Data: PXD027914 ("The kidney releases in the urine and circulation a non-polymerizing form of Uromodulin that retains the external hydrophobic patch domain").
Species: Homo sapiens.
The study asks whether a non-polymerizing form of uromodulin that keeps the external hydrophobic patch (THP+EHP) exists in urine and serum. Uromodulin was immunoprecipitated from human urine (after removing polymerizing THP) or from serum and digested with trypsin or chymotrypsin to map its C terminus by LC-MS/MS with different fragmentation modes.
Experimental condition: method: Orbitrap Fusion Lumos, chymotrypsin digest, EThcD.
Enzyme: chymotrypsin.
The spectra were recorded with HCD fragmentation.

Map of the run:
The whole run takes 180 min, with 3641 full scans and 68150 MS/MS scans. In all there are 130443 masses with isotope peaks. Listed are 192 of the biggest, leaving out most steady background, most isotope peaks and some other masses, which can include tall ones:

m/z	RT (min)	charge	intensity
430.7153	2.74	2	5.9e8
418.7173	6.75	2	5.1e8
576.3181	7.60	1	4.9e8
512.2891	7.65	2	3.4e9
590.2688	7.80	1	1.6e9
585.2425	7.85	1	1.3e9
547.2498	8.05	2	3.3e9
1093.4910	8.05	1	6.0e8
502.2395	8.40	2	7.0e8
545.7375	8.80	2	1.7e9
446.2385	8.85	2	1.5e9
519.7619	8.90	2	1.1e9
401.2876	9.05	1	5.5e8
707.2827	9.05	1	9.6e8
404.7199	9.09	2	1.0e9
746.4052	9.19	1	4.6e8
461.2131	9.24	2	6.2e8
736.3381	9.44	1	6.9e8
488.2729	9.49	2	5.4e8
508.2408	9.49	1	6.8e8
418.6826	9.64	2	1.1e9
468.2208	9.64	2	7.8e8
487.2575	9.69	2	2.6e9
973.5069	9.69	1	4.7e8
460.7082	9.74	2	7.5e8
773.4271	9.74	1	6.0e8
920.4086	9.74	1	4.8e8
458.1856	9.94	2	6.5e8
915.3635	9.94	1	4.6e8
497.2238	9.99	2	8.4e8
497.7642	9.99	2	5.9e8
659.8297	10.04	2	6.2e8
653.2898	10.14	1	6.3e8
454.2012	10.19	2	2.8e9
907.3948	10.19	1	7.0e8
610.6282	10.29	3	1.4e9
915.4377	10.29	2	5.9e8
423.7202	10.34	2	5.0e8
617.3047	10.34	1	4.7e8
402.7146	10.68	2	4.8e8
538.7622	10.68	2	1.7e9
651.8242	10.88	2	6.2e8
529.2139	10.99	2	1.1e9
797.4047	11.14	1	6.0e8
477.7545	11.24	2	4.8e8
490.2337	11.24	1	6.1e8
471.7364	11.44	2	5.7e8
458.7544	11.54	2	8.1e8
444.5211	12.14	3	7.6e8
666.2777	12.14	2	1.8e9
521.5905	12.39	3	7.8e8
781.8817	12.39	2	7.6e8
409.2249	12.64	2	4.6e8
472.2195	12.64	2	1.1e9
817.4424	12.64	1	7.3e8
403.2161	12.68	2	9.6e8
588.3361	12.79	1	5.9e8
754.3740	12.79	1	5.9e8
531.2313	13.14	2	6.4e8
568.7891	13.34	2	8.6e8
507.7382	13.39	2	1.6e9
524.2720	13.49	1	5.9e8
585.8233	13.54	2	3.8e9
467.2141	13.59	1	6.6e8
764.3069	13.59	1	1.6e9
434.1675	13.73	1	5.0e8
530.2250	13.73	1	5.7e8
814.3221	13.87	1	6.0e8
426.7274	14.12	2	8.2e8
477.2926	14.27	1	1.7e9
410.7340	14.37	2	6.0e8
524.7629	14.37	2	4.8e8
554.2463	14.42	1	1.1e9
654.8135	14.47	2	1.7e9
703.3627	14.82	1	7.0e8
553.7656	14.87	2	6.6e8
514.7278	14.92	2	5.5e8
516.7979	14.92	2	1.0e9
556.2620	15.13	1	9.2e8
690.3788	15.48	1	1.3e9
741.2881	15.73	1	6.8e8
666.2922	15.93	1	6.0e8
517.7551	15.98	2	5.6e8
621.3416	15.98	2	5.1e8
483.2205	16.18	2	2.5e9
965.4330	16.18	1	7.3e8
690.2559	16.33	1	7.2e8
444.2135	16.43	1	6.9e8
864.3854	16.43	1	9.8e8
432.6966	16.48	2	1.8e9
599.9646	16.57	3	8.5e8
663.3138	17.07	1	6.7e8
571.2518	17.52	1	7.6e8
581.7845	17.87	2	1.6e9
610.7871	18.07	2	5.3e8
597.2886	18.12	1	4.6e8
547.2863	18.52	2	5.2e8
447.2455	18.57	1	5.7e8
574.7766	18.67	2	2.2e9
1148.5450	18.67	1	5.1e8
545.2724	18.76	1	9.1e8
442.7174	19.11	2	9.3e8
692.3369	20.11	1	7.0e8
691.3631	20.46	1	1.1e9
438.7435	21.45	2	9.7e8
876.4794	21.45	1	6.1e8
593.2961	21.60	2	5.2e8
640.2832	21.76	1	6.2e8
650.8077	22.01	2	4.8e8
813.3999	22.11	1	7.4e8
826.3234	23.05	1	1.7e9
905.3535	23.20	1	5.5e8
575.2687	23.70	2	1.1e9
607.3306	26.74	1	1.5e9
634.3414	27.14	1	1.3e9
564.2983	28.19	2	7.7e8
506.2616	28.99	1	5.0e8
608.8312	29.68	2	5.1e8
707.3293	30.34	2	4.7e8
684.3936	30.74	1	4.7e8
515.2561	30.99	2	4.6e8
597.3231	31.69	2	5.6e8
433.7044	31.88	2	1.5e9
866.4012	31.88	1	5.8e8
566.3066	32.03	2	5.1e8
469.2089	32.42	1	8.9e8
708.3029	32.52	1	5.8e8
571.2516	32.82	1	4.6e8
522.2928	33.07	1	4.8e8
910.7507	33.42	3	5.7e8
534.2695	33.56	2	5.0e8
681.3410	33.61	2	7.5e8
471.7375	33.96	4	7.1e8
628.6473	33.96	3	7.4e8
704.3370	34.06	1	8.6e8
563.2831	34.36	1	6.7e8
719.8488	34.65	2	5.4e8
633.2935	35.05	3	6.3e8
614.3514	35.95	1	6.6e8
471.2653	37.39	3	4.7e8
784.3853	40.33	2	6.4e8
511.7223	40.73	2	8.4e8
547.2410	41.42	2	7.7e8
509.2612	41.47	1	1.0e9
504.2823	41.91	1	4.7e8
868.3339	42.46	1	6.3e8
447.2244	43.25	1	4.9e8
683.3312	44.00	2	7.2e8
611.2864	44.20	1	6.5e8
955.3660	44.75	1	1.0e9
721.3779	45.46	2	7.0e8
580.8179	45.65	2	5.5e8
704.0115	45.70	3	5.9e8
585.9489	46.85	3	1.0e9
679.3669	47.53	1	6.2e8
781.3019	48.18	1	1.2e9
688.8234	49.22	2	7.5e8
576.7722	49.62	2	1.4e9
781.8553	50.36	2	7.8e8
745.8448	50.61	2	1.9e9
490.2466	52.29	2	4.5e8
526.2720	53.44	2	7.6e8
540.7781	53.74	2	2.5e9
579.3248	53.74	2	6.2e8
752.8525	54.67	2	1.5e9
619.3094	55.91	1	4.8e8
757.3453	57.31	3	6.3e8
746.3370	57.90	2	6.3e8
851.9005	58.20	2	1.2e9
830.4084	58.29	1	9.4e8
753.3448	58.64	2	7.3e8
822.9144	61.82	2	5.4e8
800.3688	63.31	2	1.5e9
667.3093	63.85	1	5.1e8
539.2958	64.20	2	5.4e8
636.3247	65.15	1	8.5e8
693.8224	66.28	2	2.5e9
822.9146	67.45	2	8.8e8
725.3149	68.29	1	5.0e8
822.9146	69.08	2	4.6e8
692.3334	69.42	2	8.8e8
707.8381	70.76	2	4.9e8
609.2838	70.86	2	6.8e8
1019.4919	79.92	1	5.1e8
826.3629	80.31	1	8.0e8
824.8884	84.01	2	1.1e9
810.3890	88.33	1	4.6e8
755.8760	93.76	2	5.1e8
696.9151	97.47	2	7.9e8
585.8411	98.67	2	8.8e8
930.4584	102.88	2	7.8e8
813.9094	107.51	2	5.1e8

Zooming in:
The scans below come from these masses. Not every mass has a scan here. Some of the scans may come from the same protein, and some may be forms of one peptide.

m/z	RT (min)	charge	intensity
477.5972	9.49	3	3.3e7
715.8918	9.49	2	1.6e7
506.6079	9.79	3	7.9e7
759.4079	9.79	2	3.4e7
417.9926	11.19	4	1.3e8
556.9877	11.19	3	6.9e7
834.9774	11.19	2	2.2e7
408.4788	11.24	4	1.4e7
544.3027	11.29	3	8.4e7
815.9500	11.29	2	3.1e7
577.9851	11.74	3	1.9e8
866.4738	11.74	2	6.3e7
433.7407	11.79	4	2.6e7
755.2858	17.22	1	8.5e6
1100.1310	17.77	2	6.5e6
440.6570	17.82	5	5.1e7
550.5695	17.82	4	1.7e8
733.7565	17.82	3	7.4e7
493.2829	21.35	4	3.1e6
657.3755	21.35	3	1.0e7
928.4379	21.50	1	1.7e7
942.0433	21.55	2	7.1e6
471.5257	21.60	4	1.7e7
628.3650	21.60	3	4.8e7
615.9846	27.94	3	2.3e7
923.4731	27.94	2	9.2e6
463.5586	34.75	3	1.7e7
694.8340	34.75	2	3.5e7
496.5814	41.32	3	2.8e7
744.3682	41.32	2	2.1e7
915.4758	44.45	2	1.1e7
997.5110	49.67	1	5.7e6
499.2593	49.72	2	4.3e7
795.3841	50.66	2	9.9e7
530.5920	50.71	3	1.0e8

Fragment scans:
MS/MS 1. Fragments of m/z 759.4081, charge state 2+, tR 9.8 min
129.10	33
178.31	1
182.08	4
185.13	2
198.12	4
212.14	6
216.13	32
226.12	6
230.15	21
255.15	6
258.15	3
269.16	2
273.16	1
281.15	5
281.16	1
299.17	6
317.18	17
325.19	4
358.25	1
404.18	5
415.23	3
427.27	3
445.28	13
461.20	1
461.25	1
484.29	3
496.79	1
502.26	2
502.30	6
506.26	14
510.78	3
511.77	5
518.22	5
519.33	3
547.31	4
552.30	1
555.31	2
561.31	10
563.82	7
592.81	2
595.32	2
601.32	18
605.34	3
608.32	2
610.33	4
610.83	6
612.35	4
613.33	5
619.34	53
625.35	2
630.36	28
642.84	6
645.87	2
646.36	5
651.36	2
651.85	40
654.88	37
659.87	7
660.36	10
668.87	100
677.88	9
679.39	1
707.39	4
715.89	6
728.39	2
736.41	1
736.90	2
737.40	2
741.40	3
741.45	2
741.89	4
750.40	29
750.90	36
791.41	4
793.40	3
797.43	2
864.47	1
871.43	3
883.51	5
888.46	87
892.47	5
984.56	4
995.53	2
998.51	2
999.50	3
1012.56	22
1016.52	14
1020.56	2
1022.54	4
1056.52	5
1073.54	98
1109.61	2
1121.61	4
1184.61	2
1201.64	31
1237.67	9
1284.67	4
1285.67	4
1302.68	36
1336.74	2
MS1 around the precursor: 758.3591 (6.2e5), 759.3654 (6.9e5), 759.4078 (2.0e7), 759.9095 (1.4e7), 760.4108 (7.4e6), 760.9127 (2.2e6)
Top candidate: SKTKGQPREPQVY (99%)
Peak assignments:
668.87  b(12)++
1073.54  y(9)
888.46  y(7)
619.34  b(11)++
651.85  y(11)++
1302.68  y(11)
750.90  p-NH3++
216.13  b(2)
1201.64  y(10)
750.40  p-H2O++
630.36  b(6)
1012.56  b(9)
230.15  int KT
601.32  y(10)++
317.18  b(3)
1016.52  y(8)
506.26  y(4)
445.28  b(4)
660.36  b(12)-NH3++
1237.67  b(11)
659.87  b(12)-H2O++
299.17  b(3)-H2O
226.12  int QP
212.14  int KT-H2O
642.84  y(11)-H2O++
502.30  b(5)
715.89  y(12)++
610.83  b(11)-NH3++
613.33  b(6)-NH3
281.15  y(2)
883.51  b(8)
1056.52  y(9)-NH3
610.33  b(11)-H2O++
182.08  y(1)
325.19  int PQV
198.12  b(2)-H2O
707.39  y(12)-NH3++
612.35  b(6)-H2O
984.56  a(9)
791.41  y(6)
1285.67  y(11)-NH3
1284.67  y(11)-H2O
484.29  b(5)-H2O
415.23  int TKGQ
871.43  y(7)-NH3
999.50  y(8)-NH3
427.27  b(4)-H2O
1336.74  b(12)
555.31  b(10)++
998.51  y(8)-H2O
995.53  b(9)-NH3
608.32  int PREPQ
1109.61  b(10)
592.81  y(10)-NH3++
1184.61  y(10)-NH3
358.25  int KTK

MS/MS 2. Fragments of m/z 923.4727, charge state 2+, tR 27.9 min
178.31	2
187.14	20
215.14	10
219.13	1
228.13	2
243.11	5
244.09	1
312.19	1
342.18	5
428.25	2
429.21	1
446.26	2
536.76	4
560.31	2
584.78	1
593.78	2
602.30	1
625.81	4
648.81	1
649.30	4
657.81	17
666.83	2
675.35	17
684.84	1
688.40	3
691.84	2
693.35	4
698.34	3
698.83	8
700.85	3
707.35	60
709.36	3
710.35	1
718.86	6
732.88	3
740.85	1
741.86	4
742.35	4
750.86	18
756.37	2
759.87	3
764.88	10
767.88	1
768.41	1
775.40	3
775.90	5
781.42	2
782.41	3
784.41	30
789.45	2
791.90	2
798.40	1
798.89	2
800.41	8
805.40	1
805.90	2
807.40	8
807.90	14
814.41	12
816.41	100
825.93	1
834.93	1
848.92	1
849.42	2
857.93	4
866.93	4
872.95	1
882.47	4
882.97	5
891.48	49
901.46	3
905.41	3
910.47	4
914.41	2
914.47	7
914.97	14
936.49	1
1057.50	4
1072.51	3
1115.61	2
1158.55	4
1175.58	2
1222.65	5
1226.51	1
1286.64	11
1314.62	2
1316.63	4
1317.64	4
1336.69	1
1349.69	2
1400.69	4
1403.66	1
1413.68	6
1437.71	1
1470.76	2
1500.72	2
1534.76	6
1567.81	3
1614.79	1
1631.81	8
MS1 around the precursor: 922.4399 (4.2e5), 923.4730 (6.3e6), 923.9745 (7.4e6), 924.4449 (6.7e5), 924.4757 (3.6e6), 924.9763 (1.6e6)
Top candidate: TLPPSREEM[+15.9949]TKNQVSL (99%)
Peak assignments:
816.41  y(14)++
891.48  p-CH4SO++
784.41  y(14)-CH4SO++
187.14  a(2)
807.90  y(14)-NH3++
914.97  p-NH3++
814.41  b(14)++
1286.64  b(11)
764.88  b(13)++
215.14  b(2)
807.40  y(14)-H2O++
1631.81  y(14)
914.47  p-H2O++
1534.76  y(13)
342.18  int NQV
243.11  int NQ
1222.65  b(11)-CH4SO
857.93  b(15)++
1400.69  b(12)
910.47  b(8)
1057.50  b(9)
882.47  a(8)
1158.55  b(10)
700.85  b(12)++
1567.81  y(14)-CH4SO
688.40  y(6)
805.90  b(14)-NH3++
666.83  y(11)-H2O++
789.45  y(7)
1470.76  y(13)-CH4SO
446.26  y(4)
560.31  y(5)
781.42  b(7)
691.84  b(12)-H2O++
849.42  b(15)-NH3++
228.13  int QV
756.37  b(13)-NH3++
428.25  y(4)-H2O
872.95  y(15)++
429.21  int NQVS
848.92  b(15)-H2O++
767.88  y(13)++
710.35  y(12)-H2O++
936.49  y(8)
312.19  b(3)
805.40  b(14)-H2O++
1614.79  y(14)-NH3
1336.69  b(12)-CH4SO
219.13  y(2)
1437.71  y(12)

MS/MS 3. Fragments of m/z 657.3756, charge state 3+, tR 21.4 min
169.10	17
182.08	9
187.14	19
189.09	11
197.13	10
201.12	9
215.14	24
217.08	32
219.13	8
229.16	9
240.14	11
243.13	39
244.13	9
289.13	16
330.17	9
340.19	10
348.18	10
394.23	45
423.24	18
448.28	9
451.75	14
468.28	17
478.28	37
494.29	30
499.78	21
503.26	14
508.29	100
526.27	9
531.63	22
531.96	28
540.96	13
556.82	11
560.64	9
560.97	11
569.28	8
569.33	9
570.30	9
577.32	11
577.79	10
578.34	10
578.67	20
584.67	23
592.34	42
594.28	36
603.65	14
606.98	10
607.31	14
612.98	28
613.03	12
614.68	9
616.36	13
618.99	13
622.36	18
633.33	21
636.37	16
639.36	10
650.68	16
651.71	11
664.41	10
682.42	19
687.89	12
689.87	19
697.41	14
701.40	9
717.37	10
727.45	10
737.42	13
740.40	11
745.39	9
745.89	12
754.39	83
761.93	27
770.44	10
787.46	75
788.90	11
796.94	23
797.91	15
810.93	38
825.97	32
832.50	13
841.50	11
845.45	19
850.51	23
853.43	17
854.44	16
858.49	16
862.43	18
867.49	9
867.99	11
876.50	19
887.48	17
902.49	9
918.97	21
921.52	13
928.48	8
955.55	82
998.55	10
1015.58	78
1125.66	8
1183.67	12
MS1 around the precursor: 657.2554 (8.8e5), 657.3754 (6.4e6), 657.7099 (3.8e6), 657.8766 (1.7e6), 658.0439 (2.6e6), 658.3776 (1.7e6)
Top candidate: KC[+57.0215]KVSNKGLPAPIEKTIS (99%)
Peak assignments:
508.29  b(9)++
955.55  y(9)
1015.58  b(9)
787.46  y(7)
394.23  y(7)++
592.34  b(11)++
243.13  int IE
478.28  y(9)++
825.97  b(15)++
761.93  b(14)++
215.14  int TI
499.78  b(9)-NH3++
682.42  int PIEKTI
876.50  b(16)++
187.14  int TI-CO
423.24  b(7)++
468.28  int PIEK
169.10  int PA
636.37  int PAPIEK
289.13  b(2)
858.49  y(8)
451.75  b(8)++
697.41  b(13)++
921.52  y(17)++
832.50  y(16)-H2O++
1183.67  b(11)
867.99  b(16)-NH3++
556.82  b(10)++
841.50  y(16)++
577.32  y(5)
651.71  p-NH3+++
717.37  b(6)
340.19  int PIE
197.13  int TI-H2O
998.55  b(9)-NH3
614.68  y(17)+++
867.49  b(16)-H2O++
201.12  y(2)-H2O
569.33  int PIEKT
902.49  b(8)
448.28  y(4)
219.13  y(2)
1125.66  y(11)

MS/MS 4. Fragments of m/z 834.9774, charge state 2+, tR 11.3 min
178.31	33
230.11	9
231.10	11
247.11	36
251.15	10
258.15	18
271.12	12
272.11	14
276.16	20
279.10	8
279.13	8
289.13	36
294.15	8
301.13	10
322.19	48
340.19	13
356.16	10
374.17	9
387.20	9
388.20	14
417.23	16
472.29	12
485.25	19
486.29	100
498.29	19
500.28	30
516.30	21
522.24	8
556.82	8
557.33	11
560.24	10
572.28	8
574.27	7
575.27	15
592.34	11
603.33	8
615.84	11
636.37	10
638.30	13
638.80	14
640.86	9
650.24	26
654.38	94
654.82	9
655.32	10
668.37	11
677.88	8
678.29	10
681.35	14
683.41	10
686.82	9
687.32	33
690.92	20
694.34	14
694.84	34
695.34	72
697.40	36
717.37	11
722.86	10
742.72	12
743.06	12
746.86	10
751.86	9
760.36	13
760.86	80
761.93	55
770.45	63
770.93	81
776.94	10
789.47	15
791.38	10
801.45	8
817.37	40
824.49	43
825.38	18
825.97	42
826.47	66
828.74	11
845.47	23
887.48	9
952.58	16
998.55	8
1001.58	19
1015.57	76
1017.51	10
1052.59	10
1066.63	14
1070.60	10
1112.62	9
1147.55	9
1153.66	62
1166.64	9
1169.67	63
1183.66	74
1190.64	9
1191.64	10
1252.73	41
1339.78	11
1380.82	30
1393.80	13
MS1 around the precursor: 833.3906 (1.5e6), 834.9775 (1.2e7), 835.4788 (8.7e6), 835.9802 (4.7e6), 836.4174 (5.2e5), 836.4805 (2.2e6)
Against scan 3, this peptide measures about 301.16 Da lighter. Recurring here: scan 3's b(2), b(6), b(9), b(10)++, b(11), b(11)++, b(13)++ and b(14)++. Moved by the same mass: scan 3's y(5) to 276.16 (y(2) here), y(7) to 486.29 (y(4) here), y(8) to 557.33 (y(5) here), y(9) to 654.38 (y(6) here), y(11) to 824.49 (y(8) here).
Top candidate: KC[+57.0215]KVSNKGLPAPIEK (99%)
Peak assignments:
486.29  y(4)
654.38  y(6)
770.93  y(14)++
1015.57  b(9)
1183.66  b(11)
826.47  p-NH3++
1153.66  y(11)
761.93  b(14)++
824.49  y(8)
825.97  p-H2O++
1252.73  y(12)
289.13  b(2)
697.40  b(13)++
1380.82  y(13)
845.47  b(7)
516.30  b(4)
690.92  y(13)++
276.16  y(2)
498.29  b(4)-H2O
258.15  y(2)-H2O
952.58  y(9)
417.23  b(3)
1066.63  y(10)
388.20  int C[+57.0215]KV
272.11  b(2)-NH3
340.19  int PIE
1393.80  b(13)
271.12  b(2)-H2O
557.33  y(5)
592.34  b(11)++
717.37  b(6)
636.37  y(6)-H2O
1166.64  b(11)-NH3
640.86  b(12)++
1112.62  b(10)
387.20  int SNKG
603.33  b(5)
556.82  b(10)++
998.55  b(9)-NH3

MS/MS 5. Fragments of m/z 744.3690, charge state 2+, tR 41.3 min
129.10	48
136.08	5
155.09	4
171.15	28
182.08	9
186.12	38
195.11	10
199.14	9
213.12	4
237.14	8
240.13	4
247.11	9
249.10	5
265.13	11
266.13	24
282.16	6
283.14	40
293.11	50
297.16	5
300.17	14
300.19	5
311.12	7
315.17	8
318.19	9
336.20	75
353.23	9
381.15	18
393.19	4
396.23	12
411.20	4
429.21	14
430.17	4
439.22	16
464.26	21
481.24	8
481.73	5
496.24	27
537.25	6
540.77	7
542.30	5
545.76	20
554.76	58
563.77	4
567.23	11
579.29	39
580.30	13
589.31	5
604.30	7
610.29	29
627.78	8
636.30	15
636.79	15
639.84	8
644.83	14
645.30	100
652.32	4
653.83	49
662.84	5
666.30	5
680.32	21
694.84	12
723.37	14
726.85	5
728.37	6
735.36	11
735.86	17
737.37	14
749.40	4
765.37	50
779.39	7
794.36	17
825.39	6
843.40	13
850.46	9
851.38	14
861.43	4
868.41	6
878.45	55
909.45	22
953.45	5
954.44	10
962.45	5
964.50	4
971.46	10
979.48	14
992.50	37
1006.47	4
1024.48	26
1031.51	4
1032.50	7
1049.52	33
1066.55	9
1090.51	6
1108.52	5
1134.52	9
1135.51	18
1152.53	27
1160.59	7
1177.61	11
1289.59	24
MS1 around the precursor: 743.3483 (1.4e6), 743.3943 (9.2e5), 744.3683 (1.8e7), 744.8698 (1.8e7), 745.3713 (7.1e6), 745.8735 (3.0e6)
Top candidate: VVHQDWLNGKEY (99%)
Peak assignments:
645.30  y(10)++
336.20  b(3)
878.45  b(7)
765.37  b(6)
293.11  y(2)-H2O
653.83  b(11)++
579.29  b(5)
186.12  int GK
992.50  b(8)
1049.52  b(9)
610.29  y(5)
171.15  a(2)
496.24  y(4)
1152.53  y(9)
1024.48  y(8)
1289.59  y(10)
266.13  int HQ
909.45  y(7)
464.26  b(4)
381.15  int HQD
1135.51  y(9)-NH3
735.86  p-NH3++
439.22  y(3)
636.79  y(10)-NH3++
636.30  y(10)-H2O++
737.37  a(6)
300.17  int NGK
429.21  int NGKE
723.37  y(6)
644.83  b(11)-H2O++
580.30  b(10)-H2O++
694.84  y(11)++
1177.61  b(10)
567.23  int HQDW
735.36  p-H2O++
182.08  y(1)
318.19  b(3)-H2O
850.46  a(7)
199.14  b(2)
1134.52  y(9)-H2O
237.14  int VH
315.17  int GKE
1160.59  b(10)-NH3
1032.50  b(9)-NH3
311.12  y(2)
297.16  int GKE-H2O
136.08  Y immonium
589.31  b(10)++
861.43  b(7)-NH3
964.50  a(8)
1031.51  b(9)-H2O
1006.47  y(8)-H2O
430.17  int QDW

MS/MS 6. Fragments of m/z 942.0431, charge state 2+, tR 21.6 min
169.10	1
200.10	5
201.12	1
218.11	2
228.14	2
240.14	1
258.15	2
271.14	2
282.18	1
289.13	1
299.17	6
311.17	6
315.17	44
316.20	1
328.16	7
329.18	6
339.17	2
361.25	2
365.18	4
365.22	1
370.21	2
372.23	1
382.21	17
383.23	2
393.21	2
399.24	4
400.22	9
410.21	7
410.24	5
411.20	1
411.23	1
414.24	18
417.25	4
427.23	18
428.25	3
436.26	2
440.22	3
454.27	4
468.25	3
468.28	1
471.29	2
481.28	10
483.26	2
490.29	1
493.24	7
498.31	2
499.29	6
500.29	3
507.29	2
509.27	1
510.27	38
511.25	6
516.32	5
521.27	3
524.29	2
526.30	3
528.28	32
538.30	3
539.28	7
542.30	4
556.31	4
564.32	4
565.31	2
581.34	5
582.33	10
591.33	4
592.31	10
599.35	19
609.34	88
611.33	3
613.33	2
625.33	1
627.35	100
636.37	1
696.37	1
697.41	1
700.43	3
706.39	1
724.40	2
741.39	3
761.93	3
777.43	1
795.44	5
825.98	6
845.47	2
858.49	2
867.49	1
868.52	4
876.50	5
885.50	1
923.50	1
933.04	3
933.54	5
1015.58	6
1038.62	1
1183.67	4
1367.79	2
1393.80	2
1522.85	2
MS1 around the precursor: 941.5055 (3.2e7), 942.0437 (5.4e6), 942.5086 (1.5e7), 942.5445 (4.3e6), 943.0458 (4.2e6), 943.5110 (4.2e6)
Relative to scan 3, this peptide measures about 87.03 Da lighter. Shared peaks include scan 3's b(2), b(9), b(11), b(13)++, b(14)++, b(15)++ and b(16)++. Moved by the same mass: that scan's y(4) to 361.25 (y(3) here), y(5) to 490.29 (y(4) here), y(7) to 700.43 (y(6) here), y(9) to 868.52 (y(8) here), y(11) to 1038.62 (y(10) here).
Top candidate: KC[+57.0215]KVSNKGLPAPIEKTI (90%)
Peak assignments:
825.98  b(15)++
499.29  b(9)-H2O++
1015.58  b(9)
876.50  b(16)++
933.54  p-NH3++
1183.67  b(11)
868.52  y(8)
933.04  p-H2O++
700.43  y(6)
761.93  b(14)++
845.47  b(7)
1367.79  y(13)
1522.85  b(14)
1393.80  b(13)
361.25  y(3)
1038.62  y(10)
697.41  b(13)++
867.49  b(16)-H2O++
289.13  b(2)
490.29  y(4)

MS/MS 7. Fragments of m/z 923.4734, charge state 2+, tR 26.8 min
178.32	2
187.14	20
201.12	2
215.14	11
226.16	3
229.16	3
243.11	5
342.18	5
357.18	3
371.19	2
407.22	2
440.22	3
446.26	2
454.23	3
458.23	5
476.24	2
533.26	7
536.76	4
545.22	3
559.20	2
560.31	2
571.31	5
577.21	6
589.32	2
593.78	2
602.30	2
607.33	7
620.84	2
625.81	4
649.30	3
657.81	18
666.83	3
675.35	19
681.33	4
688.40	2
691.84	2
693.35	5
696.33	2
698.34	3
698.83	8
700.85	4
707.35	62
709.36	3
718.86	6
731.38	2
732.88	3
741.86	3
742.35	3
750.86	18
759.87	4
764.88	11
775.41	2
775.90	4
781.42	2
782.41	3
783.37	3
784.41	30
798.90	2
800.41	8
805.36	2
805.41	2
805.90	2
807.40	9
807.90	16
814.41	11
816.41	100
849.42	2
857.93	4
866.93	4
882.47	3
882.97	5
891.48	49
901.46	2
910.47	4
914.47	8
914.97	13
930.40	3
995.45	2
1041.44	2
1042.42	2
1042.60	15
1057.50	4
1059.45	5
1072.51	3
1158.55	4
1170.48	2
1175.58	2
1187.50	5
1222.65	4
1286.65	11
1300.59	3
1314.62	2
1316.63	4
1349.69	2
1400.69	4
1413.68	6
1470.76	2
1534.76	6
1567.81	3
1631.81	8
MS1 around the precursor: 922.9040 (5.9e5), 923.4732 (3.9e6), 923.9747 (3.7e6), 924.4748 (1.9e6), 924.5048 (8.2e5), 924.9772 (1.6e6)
Same precursor as scan 2. Recurring here: scan 2's b(14)++, b(15)++, y(4), y(5), y(6), y(13), y(14) and y(14)++.
Top candidate: TLPPSREEM[+15.9949]TKNQVSL (99%)
Peak assignments:
816.41  y(14)++
891.48  p-CH4SO++
784.41  y(14)-CH4SO++
187.14  a(2)
807.90  y(14)-NH3++
914.97  p-NH3++
814.41  b(14)++
764.88  b(13)++
215.14  b(2)
1286.65  b(11)
807.40  y(14)-H2O++
1631.81  y(14)
914.47  p-H2O++
1534.76  y(13)
342.18  int NQV
1222.65  b(11)-CH4SO
1400.69  b(12)
857.93  b(15)++
910.47  b(8)
1158.55  b(10)
700.85  b(12)++
1057.50  b(9)
882.47  a(8)
1567.81  y(14)-CH4SO
666.83  y(11)-H2O++
688.40  y(6)
691.84  b(12)-H2O++
560.31  y(5)
805.90  b(14)-NH3++
696.33  int PPSREE
446.26  y(4)
805.41  b(14)-H2O++
201.12  y(2)-H2O
1470.76  y(13)-CH4SO
781.42  b(7)
849.42  b(15)-NH3++

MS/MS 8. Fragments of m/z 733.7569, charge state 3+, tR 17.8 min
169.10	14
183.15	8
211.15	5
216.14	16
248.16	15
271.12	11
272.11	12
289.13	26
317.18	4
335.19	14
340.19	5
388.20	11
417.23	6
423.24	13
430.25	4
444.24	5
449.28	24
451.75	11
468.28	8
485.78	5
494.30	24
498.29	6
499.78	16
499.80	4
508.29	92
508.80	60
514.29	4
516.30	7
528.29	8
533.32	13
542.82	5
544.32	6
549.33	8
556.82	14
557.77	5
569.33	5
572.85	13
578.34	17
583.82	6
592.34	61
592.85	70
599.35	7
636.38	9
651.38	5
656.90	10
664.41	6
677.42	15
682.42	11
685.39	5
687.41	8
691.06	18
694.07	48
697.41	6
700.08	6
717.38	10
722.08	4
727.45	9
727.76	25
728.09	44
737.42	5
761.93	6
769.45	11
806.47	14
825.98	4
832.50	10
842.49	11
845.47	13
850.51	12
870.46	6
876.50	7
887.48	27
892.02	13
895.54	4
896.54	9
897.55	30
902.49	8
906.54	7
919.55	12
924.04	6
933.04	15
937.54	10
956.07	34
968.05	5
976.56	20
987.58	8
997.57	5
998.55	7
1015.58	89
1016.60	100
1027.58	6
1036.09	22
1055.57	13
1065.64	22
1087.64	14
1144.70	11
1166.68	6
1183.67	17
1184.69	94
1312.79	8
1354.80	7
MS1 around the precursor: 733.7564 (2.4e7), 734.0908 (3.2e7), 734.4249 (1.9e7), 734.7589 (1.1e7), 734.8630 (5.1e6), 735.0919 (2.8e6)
Relative to scan 3, this peptide measures about 229.14 Da heavier. Recurring here: that scan's b(9)++, b(10)++, b(11), b(11)++, b(13)++, b(14)++, b(15)++ and b(16)++. Shifted by that mass, divided by the ion's charge: scan 3's y(4) to 677.42 (y(6) here), y(5) to 806.47 (y(7) here), y(7) to 1016.60 (y(9) here), y(7)++ to 508.80 (y(9)++ here), y(8) to 1087.64 (y(10) here).
Top candidate: KC[+57.0215]KVSNKGLPAPIEKTISKT (99%)
Peak assignments:
1016.60  y(9)
1184.69  y(11)
508.29  b(9)++
1015.58  b(9)
592.85  y(11)++
592.34  b(11)++
508.80  y(9)++
728.09  p-NH3+++
956.07  y(18)++
289.13  b(2)
727.76  p-H2O+++
1036.09  y(19)++
976.56  b(18)++
691.06  y(19)+++
1183.67  b(11)
216.14  int SK
499.78  b(9)-NH3++
248.16  y(2)
677.42  y(6)
933.04  b(17)++
335.19  y(3)
556.82  b(10)++
169.10  int PA
1087.64  y(10)
806.47  y(7)
845.47  b(7)
423.24  b(7)++
892.02  y(17)++
272.11  b(2)-NH3
919.55  y(8)
682.42  int PIEKTI
451.75  b(8)++
842.49  y(16)++
271.12  b(2)-H2O
388.20  int C[+57.0215]KV
717.38  b(6)
636.38  int PAPIEK
902.49  b(8)
549.33  y(5)
468.28  int PIEK
183.15  int LP-CO
987.58  a(9)
516.30  b(4)
998.55  b(9)-NH3
1354.80  y(13)
876.50  b(16)++
761.93  b(14)++
417.23  b(3)
498.29  b(4)-H2O
924.04  b(17)-H2O++
1166.68  y(11)-H2O
1027.58  y(19)-NH3++
544.32  y(10)++
697.41  b(13)++
583.82  b(11)-NH3++
340.19  int PIE
968.05  b(18)-NH3++
211.15  int LP
569.33  int PIEKT
997.57  b(9)-H2O
825.98  b(15)++
317.18  y(3)-H2O
499.80  y(9)-H2O++

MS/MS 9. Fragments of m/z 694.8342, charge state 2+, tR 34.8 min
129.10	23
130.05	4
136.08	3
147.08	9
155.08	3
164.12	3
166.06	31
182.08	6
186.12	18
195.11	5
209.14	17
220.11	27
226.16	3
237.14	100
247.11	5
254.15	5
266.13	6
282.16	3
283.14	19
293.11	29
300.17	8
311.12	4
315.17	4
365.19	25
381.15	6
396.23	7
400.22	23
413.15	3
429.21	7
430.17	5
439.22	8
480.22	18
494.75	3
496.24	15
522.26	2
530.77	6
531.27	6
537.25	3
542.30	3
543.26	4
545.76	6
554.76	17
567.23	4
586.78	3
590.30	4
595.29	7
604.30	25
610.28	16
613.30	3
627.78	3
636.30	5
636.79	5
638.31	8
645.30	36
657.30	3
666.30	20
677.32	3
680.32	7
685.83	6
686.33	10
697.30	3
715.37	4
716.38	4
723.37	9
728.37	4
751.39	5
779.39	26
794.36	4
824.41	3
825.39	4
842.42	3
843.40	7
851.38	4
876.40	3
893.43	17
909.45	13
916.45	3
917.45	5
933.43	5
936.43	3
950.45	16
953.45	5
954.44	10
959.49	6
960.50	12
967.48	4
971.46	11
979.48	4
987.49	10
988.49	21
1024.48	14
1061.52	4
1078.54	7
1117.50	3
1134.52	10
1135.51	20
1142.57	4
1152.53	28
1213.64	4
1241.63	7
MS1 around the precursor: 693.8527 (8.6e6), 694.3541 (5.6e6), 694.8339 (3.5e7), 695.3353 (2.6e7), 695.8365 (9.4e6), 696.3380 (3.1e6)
Compared with scan 5, the neutral mass is about 99.07 Da lighter. Recurring here: scan 5's y(3), y(4), y(5), y(6), y(7), y(8), y(9) and y(10)++. Shifted by that mass: scan 5's b(3) to 237.14 (b(2) here), b(4) to 365.19 (b(3) here), b(5) to 480.22 (b(4) here), b(6) to 666.30 (b(5) here), b(7) to 779.39 (b(6) here).
Top candidate: VHQDWLNGKEY (99%)
Peak assignments:
237.14  b(2)
645.30  y(10)++
293.11  y(2)-H2O
1152.53  y(9)
779.39  b(6)
365.19  b(3)
604.30  b(10)++
1135.51  y(9)-NH3
666.30  b(5)
480.22  b(4)
186.12  int GK
893.43  b(7)
209.14  a(2)
610.28  y(5)
950.45  b(8)
496.24  y(4)
1024.48  y(8)
909.45  y(7)
686.33  p-NH3++
1134.52  y(9)-H2O
723.37  y(6)
638.31  a(5)
300.17  int NGK
439.22  y(3)
595.29  b(10)-H2O++
1078.54  b(9)
429.21  int NGKE
266.13  int HQ
182.08  y(1)
685.83  p-H2O++
530.77  b(9)-H2O++
531.27  b(9)-NH3++
381.15  int HQD
430.17  int QDW
636.79  y(10)-NH3++
636.30  y(10)-H2O++
751.39  a(6)
933.43  b(8)-NH3
1061.52  b(9)-NH3
315.17  int GKE
567.23  int HQDW
311.12  y(2)
543.26  int QDWL
136.08  Y immonium
876.40  b(7)-NH3

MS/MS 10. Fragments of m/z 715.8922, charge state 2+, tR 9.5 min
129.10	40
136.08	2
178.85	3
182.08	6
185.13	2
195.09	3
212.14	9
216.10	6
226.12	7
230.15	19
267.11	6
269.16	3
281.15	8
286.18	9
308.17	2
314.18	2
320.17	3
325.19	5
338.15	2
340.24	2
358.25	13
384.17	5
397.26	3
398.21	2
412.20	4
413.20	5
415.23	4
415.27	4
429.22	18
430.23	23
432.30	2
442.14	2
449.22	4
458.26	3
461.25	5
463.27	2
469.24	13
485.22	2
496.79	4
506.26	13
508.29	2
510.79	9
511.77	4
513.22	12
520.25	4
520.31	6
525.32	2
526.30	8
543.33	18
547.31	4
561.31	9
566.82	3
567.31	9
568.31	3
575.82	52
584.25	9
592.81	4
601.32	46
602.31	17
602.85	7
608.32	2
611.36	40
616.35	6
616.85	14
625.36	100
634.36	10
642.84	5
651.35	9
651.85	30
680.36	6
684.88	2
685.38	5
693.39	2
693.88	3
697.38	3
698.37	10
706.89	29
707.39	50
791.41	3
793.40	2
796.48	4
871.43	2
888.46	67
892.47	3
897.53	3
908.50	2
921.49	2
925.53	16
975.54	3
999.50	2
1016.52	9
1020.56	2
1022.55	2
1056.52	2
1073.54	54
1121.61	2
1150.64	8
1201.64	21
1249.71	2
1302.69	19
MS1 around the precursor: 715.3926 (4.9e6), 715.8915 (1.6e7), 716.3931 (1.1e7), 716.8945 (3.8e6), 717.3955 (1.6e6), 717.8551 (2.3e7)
Against scan 1, this peptide measures about 87.03 Da lighter. Shared peaks include that scan's y(6), y(7), y(8), y(9), y(10), y(10)++, y(11) and y(11)++. Shifted by that mass: scan 1's b(3) to 230.15 (b(2) here), b(4) to 358.25 (b(3) here), b(5) to 415.27 (b(4) here), b(6) to 543.33 (b(5) here), b(8) to 796.48 (b(7) here).
Top candidate: KTKGQPREPQVY (99%)
Peak assignments:
625.36  b(11)++
888.46  y(7)
1073.54  y(9)
575.82  b(10)++
707.39  p-NH3++
601.32  y(10)++
651.85  y(11)++
706.89  p-H2O++
1201.64  y(10)
230.15  b(2)
1302.69  y(11)
543.33  b(5)
925.53  b(8)
616.85  b(11)-NH3++
358.25  b(3)
506.26  y(4)
567.31  b(10)-NH3++
1016.52  y(8)
212.14  b(2)-H2O
1150.64  b(10)
281.15  y(2)
526.30  b(5)-NH3
226.12  int QP
616.35  b(11)-H2O++
182.08  y(1)
642.84  y(11)-H2O++
325.19  int PQV
796.48  b(7)
415.27  b(4)
415.23  int TKGQ
592.81  y(10)-NH3++
397.26  b(4)-H2O
897.53  a(8)
566.82  b(10)-H2O++
791.41  y(6)
525.32  b(5)-H2O
314.18  int KGQ
136.08  Y immonium
1056.52  y(9)-NH3
908.50  b(8)-NH3
871.43  y(7)-NH3
463.27  b(8)++
340.24  b(3)-H2O
999.50  y(8)-NH3
1249.71  b(11)

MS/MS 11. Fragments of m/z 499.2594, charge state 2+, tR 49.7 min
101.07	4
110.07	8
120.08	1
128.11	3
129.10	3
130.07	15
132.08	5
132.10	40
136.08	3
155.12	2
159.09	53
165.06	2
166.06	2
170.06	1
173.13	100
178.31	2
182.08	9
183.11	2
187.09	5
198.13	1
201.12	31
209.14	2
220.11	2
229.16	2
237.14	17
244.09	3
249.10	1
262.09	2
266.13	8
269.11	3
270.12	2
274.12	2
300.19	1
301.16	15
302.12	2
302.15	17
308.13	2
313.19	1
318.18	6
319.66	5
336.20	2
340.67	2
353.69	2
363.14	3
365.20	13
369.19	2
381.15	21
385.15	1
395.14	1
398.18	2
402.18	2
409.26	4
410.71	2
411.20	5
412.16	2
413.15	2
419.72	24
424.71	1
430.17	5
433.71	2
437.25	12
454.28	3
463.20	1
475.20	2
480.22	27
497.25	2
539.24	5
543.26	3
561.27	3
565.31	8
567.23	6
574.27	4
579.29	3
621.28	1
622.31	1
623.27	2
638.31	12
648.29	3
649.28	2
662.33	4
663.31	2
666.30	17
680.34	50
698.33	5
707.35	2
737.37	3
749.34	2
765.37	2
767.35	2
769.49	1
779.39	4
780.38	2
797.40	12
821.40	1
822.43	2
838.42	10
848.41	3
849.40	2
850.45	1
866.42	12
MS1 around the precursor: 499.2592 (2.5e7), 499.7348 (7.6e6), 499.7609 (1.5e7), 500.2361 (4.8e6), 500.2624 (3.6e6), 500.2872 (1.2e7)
Top candidate: TVVHQDWL (99%)
Peak assignments:
173.13  a(2)
159.09  W immonium
680.34  b(6)
132.10  y(1)
201.12  b(2)
480.22  int VHQD
381.15  int HQD
237.14  int VH
365.20  int VHQ
866.42  b(7)
437.25  b(4)
797.40  y(6)
838.42  a(7)
110.07  H immonium
565.31  b(5)
266.13  int HQ
318.18  y(2)
567.23  int HQDW
698.33  y(5)
430.17  int QDW
779.39  y(6)-H2O
409.26  a(4)
101.07  Q immonium
662.33  b(6)-H2O
848.41  b(7)-H2O
561.27  y(4)
543.26  y(4)-H2O
244.09  int QD
663.31  b(6)-NH3
340.67  b(6)++
274.12  int DW-CO
209.14  int VH-CO
433.71  b(7)++
780.38  y(6)-NH3
302.12  int DW
336.20  int VVH
183.11  b(2)-H2O
849.40  b(7)-NH3
424.71  b(7)-H2O++
300.19  b(3)

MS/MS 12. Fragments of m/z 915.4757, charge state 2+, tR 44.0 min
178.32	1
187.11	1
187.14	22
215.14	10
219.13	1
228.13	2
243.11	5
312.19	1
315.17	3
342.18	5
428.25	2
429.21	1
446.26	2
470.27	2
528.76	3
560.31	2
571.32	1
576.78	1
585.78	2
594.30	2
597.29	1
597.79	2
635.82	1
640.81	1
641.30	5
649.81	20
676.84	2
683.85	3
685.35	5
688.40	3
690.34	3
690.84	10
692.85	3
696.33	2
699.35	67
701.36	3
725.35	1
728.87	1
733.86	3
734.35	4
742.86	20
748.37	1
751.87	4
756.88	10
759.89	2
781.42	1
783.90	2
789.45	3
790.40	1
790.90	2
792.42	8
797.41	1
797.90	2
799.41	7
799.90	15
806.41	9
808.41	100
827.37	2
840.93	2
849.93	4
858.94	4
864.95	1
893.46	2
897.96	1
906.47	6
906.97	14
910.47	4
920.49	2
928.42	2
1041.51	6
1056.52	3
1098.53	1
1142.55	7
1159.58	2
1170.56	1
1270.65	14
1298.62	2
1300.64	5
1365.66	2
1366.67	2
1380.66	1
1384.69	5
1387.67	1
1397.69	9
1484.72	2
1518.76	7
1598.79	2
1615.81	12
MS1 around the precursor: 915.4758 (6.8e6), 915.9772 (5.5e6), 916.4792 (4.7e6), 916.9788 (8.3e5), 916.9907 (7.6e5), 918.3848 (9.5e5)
Relative to scan 2, this peptide measures about 15.99 Da lighter. The peaks in common include scan 2's b(3), b(7), b(8), y(2), y(4), y(5), y(6) and y(7). Shifted by that mass, divided by the ion's charge: that scan's b(9) to 1041.51, b(10) to 1142.55, b(11) to 1270.65, b(12) to 1384.69, b(12)++ to 692.85.
Top candidate: TLPPSREEMTKNQVSL (99%)
Peak assignments:
808.41  y(14)++
187.14  a(2)
799.90  y(14)-NH3++
1270.65  b(11)
906.97  p-NH3++
1615.81  y(14)
215.14  b(2)
756.88  b(13)++
806.41  b(14)++
1142.55  b(10)
799.41  y(14)-H2O++
1518.76  y(13)
1041.51  b(9)
906.47  p-H2O++
243.11  int NQ
1384.69  b(12)
342.18  int NQV
849.93  b(15)++
910.47  b(8)
688.40  y(6)
692.85  b(12)++
315.17  int QVS
683.85  b(12)-H2O++
789.45  y(7)
470.27  int KNQV
797.90  b(14)-NH3++
560.31  y(5)
446.26  y(4)
920.49  y(8)
228.13  int QV
696.33  int PPSREE
759.89  y(13)++
840.93  b(15)-H2O++
1598.79  y(14)-NH3
428.25  y(4)-H2O
864.95  y(15)++
748.37  b(13)-NH3++
781.42  b(7)
187.11  int VS
219.13  y(2)
797.41  b(14)-H2O++
429.21  int NQVS
312.19  b(3)

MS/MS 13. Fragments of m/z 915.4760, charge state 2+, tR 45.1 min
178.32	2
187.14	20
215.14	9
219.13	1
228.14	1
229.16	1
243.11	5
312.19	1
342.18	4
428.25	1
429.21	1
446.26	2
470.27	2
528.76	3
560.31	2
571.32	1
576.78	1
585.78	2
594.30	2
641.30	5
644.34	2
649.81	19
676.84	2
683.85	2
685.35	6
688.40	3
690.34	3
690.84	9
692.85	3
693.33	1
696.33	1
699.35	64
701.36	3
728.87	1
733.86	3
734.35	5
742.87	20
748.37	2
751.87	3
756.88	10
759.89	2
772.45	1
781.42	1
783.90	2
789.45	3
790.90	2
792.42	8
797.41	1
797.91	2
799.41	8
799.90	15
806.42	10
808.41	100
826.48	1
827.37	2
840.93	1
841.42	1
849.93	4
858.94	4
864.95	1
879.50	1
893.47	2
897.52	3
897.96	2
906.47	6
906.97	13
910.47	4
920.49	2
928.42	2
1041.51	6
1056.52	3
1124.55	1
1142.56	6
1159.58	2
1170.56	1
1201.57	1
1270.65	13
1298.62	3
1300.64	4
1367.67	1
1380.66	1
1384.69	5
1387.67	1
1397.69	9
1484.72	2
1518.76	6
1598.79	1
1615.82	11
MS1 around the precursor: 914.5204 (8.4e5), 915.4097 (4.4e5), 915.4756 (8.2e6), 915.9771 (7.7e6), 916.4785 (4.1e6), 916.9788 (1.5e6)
Same precursor as scan 12. Shared peaks include that scan's y(6), y(7), y(8), y(13), y(13)++, y(14), y(14)++ and y(15)++.
Top candidate: TLPPSREEMTKNQVSL (99%)
Peak assignments:
808.41  y(14)++
187.14  a(2)
799.90  y(14)-NH3++
1270.65  b(11)
906.97  p-NH3++
1615.82  y(14)
756.88  b(13)++
806.42  b(14)++
215.14  b(2)
799.41  y(14)-H2O++
1518.76  y(13)
1142.56  b(10)
906.47  p-H2O++
1041.51  b(9)
1384.69  b(12)
243.11  int NQ
342.18  int NQV
910.47  b(8)
849.93  b(15)++
789.45  y(7)
688.40  y(6)
692.85  b(12)++
797.91  b(14)-NH3++
683.85  b(12)-H2O++
446.26  y(4)
759.89  y(13)++
748.37  b(13)-NH3++
560.31  y(5)
470.27  int KNQV
920.49  y(8)
1598.79  y(14)-NH3
841.42  b(15)-NH3++
428.25  y(4)-H2O
1124.55  b(10)-H2O
864.95  y(15)++
797.41  b(14)-H2O++
696.33  int PPSREE
219.13  y(2)
429.21  int NQVS
1367.67  b(12)-NH3
228.14  int QV
840.93  b(15)-H2O++
781.42  b(7)
312.19  b(3)

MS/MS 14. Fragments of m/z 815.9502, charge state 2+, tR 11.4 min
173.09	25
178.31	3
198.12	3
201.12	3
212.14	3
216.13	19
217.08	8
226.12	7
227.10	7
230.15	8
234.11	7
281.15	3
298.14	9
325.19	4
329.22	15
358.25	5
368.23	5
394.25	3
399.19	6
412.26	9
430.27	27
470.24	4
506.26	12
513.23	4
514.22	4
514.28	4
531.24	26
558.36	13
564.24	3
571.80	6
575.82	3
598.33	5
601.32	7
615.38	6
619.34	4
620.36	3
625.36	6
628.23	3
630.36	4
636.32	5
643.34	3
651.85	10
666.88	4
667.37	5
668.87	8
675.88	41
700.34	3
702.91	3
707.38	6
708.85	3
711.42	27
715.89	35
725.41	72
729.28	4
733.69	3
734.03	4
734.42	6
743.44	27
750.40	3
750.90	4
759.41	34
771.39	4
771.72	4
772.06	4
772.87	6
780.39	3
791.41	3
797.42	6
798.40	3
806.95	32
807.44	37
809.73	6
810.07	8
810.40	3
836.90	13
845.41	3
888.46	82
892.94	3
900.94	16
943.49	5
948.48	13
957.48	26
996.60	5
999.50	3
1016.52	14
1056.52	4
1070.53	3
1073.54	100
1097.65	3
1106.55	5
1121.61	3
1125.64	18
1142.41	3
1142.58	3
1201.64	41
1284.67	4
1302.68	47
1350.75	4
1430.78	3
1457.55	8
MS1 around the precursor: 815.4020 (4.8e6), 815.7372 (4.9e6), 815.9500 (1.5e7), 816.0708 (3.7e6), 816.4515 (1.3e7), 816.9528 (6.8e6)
Relative to scan 1, this peptide measures about 113.08 Da heavier. Recurring here: that scan's y(7), y(8), y(9), y(10), y(10)++, y(11), y(11)++ and y(12)++. Moved by the same mass: that scan's b(2) to 329.22 (b(3) here), b(3) to 430.27 (b(4) here), b(4) to 558.36 (b(5) here), b(5) to 615.38 (b(6) here), b(6) to 743.44 (b(7) here).
Top candidate: ISKTKGQPREPQVY (99%)
Peak assignments:
1073.54  y(9)
888.46  y(7)
725.41  b(13)++
1302.68  y(11)
675.88  b(12)++
1201.64  y(10)
807.44  p-NH3++
715.89  y(12)++
759.41  y(13)++
806.95  p-H2O++
743.44  b(7)
430.27  b(4)
216.13  int SK
1125.64  b(10)
329.22  b(3)
1016.52  y(8)
558.36  b(5)
506.26  y(4)
651.85  y(11)++
412.26  b(4)-H2O
230.15  int KT
601.32  y(10)++
226.12  int QP
227.10  int EP
707.38  y(12)-NH3++
615.38  b(6)
667.37  b(12)-NH3++
996.60  b(9)
358.25  int KTK
750.90  y(13)-NH3++
325.19  int PQV
1284.67  y(11)-H2O
1350.75  b(12)
1056.52  y(9)-NH3
666.88  b(12)-H2O++
201.12  b(2)
212.14  int KT-H2O
281.15  y(2)
750.40  y(13)-H2O++
1430.78  y(12)
198.12  int QP-CO
1097.65  a(10)
999.50  y(8)-NH3
791.41  y(6)

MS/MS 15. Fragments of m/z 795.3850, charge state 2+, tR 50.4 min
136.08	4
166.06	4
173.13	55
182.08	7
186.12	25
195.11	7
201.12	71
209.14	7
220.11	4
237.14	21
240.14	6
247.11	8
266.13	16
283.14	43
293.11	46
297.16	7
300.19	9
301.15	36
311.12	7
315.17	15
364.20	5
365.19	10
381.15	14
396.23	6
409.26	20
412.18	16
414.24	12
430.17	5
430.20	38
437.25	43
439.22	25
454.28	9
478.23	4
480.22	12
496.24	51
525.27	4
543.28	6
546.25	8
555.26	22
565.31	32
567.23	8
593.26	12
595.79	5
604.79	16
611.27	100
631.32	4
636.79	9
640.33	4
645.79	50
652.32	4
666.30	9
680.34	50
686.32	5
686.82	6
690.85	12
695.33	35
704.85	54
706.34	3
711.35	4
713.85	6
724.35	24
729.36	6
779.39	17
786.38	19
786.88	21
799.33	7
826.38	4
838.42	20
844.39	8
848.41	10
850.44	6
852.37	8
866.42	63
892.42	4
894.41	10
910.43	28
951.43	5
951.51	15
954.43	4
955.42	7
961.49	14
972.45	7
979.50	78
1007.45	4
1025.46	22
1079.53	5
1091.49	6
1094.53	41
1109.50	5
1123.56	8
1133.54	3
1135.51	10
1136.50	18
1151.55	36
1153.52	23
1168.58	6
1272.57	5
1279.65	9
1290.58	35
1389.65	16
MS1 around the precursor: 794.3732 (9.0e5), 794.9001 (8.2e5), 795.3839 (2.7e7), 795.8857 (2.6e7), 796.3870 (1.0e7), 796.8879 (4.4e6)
Relative to scan 5, this peptide measures about 102.03 Da heavier. Shared peaks include that scan's y(1), y(2), y(3) and y(4). Moved by the same mass, divided by the ion's charge: scan 5's b(8) to 1094.53 (b(9) here), b(9) to 1151.55 (b(10) here), b(10) to 1279.65 (b(11) here), b(10)++ to 640.33 (b(11)++ here), b(11)++ to 704.85 (b(12)++ here).
Top candidate: TVVHQDWLN[+0.9840]GKEY (99%)
Peak assignments:
611.27  y(5)
979.50  b(8)
201.12  b(2)
866.42  b(7)
173.13  a(2)
704.85  b(12)++
496.24  y(4)
645.79  y(10)++
680.34  b(6)
293.11  y(2)-H2O
437.25  b(4)
1094.53  b(9)
430.20  int N[+0.9840]GKE
1151.55  b(10)
301.15  int N[+0.9840]GK
695.33  y(11)++
1290.58  y(10)
565.31  b(5)
910.43  y(7)
439.22  y(3)
186.12  int GK
724.35  y(6)
1153.52  y(9)
1025.46  y(8)
786.88  p-H2O++ isotope
237.14  int VH
409.26  a(4)
838.42  a(7)
786.38  p-H2O++
1136.50  y(9)-NH3
266.13  int HQ
1389.65  y(11)
951.51  a(8)
315.17  int GKE
961.49  b(8)-H2O
381.15  int HQD
593.26  y(5)-H2O
414.24  int LN[+0.9840]GK
480.22  int VHQD
365.19  int VHQ
1135.51  y(9)-H2O
848.41  b(7)-H2O
300.19  b(3)
1279.65  b(11)
636.79  y(10)-H2O++
567.23  int HQDW
1123.56  a(10)
209.14  int VH-CO
311.12  y(2)
182.08  y(1)
297.16  int GKE-H2O
686.82  y(11)-H2O++ isotope
1272.57  y(10)-H2O
686.32  y(11)-H2O++
430.17  int QDW
1007.45  y(8)-H2O
640.33  b(11)++
478.23  y(4)-H2O
892.42  y(7)-H2O
136.08  Y immonium
631.32  b(11)-H2O++
706.34  y(6)-H2O
1133.54  b(10)-H2O

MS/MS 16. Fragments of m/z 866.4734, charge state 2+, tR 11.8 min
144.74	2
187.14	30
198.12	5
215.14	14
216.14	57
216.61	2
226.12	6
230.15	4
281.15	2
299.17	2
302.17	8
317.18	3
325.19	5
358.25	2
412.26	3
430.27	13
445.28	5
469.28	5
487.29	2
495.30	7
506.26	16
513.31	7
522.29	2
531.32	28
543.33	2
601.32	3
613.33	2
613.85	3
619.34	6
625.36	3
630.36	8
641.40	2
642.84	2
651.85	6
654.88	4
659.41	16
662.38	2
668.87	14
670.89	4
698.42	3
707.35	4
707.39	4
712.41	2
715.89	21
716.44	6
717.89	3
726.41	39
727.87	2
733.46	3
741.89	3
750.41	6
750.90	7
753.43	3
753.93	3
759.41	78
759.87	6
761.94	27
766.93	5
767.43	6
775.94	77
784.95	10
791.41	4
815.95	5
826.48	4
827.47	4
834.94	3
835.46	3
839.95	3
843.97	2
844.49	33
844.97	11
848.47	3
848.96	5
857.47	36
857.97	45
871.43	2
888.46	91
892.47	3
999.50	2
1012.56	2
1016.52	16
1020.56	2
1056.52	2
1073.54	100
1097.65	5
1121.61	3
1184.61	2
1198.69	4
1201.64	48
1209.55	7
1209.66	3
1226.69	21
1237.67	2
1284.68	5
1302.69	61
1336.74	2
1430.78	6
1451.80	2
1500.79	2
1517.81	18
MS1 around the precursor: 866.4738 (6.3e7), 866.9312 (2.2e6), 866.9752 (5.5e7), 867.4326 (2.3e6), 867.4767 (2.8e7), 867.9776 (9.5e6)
Relative to scan 14, this peptide measures about 101.05 Da heavier. The peaks in common include scan 14's y(9), y(10), y(10)++, y(11), y(11)++, y(12), y(12)++ and y(13)++. Moved by the same mass: that scan's b(2) to 302.17 (b(3) here), b(3) to 430.27 (b(4) here), b(4) to 531.32 (b(5) here), b(5) to 659.41 (b(6) here), b(6) to 716.44 (b(7) here).
Top candidate: TISKTKGQPREPQVY (99%)
Peak assignments:
1073.54  y(9)
888.46  y(7)
759.41  y(13)++
775.94  b(14)++
1302.69  y(11)
216.14  int SK
1201.64  y(10)
857.97  p-NH3++
726.41  b(13)++
857.47  p-H2O++
844.49  b(8)
187.14  a(2)
531.32  b(5)
715.89  y(12)++
1226.69  b(11)
1517.81  y(13)
659.41  b(6)
506.26  y(4)
1016.52  y(8)
215.14  b(2)
430.27  b(4)
302.17  b(3)
513.31  b(5)-H2O
750.90  y(13)-NH3++
767.43  b(14)-NH3++
651.85  y(11)++
226.12  int QP
716.44  b(7)
1430.78  y(12)
750.41  y(13)-H2O++
445.28  int SKTK
325.19  int PQV
766.93  b(14)-H2O++
815.95  y(14)++
1097.65  b(10)
198.12  int QP-CO
1284.68  y(11)-H2O
230.15  int KT
826.48  b(8)-H2O
791.41  y(6)
707.39  y(12)-NH3++
1198.69  a(11)
827.47  b(8)-NH3
317.18  int SKT
613.85  b(11)++
601.32  y(10)++
698.42  b(7)-H2O
412.26  b(4)-H2O
717.89  b(13)-NH3++
1209.66  b(11)-NH3
299.17  int SKT-H2O
999.50  y(8)-NH3
1451.80  b(13)
358.25  int KTK
1056.52  y(9)-NH3
662.38  b(12)++
871.43  y(7)-NH3
281.15  y(2)
641.40  b(6)-H2O
642.84  y(11)-H2O++
1184.61  y(10)-NH3
1500.79  y(13)-NH3

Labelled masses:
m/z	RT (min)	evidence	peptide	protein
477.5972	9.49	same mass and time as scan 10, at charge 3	KTKGQPREPQVY	IGHG2 (or a close relative)
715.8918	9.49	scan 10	KTKGQPREPQVY	IGHG2 (or a close relative)
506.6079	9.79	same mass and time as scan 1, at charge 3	SKTKGQPREPQVY	IGHG2 (or a close relative)
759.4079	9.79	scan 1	SKTKGQPREPQVY	IGHG2 (or a close relative)
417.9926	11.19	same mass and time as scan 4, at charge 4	KC[+57.0215]KVSNKGLPAPIEK	IGHG2
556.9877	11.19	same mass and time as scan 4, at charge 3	KC[+57.0215]KVSNKGLPAPIEK	IGHG2
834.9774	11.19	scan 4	KC[+57.0215]KVSNKGLPAPIEK	IGHG2
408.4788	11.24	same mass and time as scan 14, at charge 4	ISKTKGQPREPQVY	IGHG2 (or a close relative)
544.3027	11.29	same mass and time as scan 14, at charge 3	ISKTKGQPREPQVY	IGHG2 (or a close relative)
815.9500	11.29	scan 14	ISKTKGQPREPQVY	IGHG2 (or a close relative)
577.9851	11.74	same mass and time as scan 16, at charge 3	TISKTKGQPREPQVY	IGHG2 (or a close relative)
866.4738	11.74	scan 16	TISKTKGQPREPQVY	IGHG2 (or a close relative)
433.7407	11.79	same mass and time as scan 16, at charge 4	TISKTKGQPREPQVY	IGHG2 (or a close relative)
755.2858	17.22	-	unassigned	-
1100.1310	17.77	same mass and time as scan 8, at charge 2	KC[+57.0215]KVSNKGLPAPIEKTISKT	IGHG2
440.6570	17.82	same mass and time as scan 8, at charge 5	KC[+57.0215]KVSNKGLPAPIEKTISKT	IGHG2
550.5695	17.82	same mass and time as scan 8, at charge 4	KC[+57.0215]KVSNKGLPAPIEKTISKT	IGHG2
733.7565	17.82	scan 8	KC[+57.0215]KVSNKGLPAPIEKTISKT	IGHG2
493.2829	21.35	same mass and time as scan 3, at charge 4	KC[+57.0215]KVSNKGLPAPIEKTIS	IGHG2
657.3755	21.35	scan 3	KC[+57.0215]KVSNKGLPAPIEKTIS	IGHG2
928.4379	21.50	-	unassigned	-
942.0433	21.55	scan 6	KC[+57.0215]KVSNKGLPAPIEKTI	IGHG2
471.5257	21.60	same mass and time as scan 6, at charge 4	KC[+57.0215]KVSNKGLPAPIEKTI	IGHG2
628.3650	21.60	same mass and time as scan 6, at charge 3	KC[+57.0215]KVSNKGLPAPIEKTI	IGHG2
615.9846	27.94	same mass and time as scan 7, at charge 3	TLPPSREEM[+15.9949]TKNQVSL	IGHG2 (or a close relative)
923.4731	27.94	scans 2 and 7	TLPPSREEM[+15.9949]TKNQVSL	IGHG2 (or a close relative)
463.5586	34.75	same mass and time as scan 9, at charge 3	VHQDWLNGKEY	IGHG2
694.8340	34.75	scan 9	VHQDWLNGKEY	IGHG2
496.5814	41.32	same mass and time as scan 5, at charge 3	VVHQDWLNGKEY	IGHG2
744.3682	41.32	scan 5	VVHQDWLNGKEY	IGHG2
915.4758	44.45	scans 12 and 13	TLPPSREEMTKNQVSL	IGHG2 (or a close relative)
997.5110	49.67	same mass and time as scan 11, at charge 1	TVVHQDWL	IGHG2
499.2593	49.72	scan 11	TVVHQDWL	IGHG2
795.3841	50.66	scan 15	TVVHQDWLN[+0.9840]GKEY	IGHG2
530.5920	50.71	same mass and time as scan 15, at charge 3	TVVHQDWLN[+0.9840]GKEY	IGHG2

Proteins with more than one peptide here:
- Scans 1, 2, 3, 4, 5, 6, 7, 8, 9, 10, 11, 12, 13, 14, 15 and 16: 13 peptides of Immunoglobulin heavy constant gamma 2 (IGHG2, P01859). These scans cover residues 186-244 of its 395 residues. 5 of the peptides could also come from a close relative.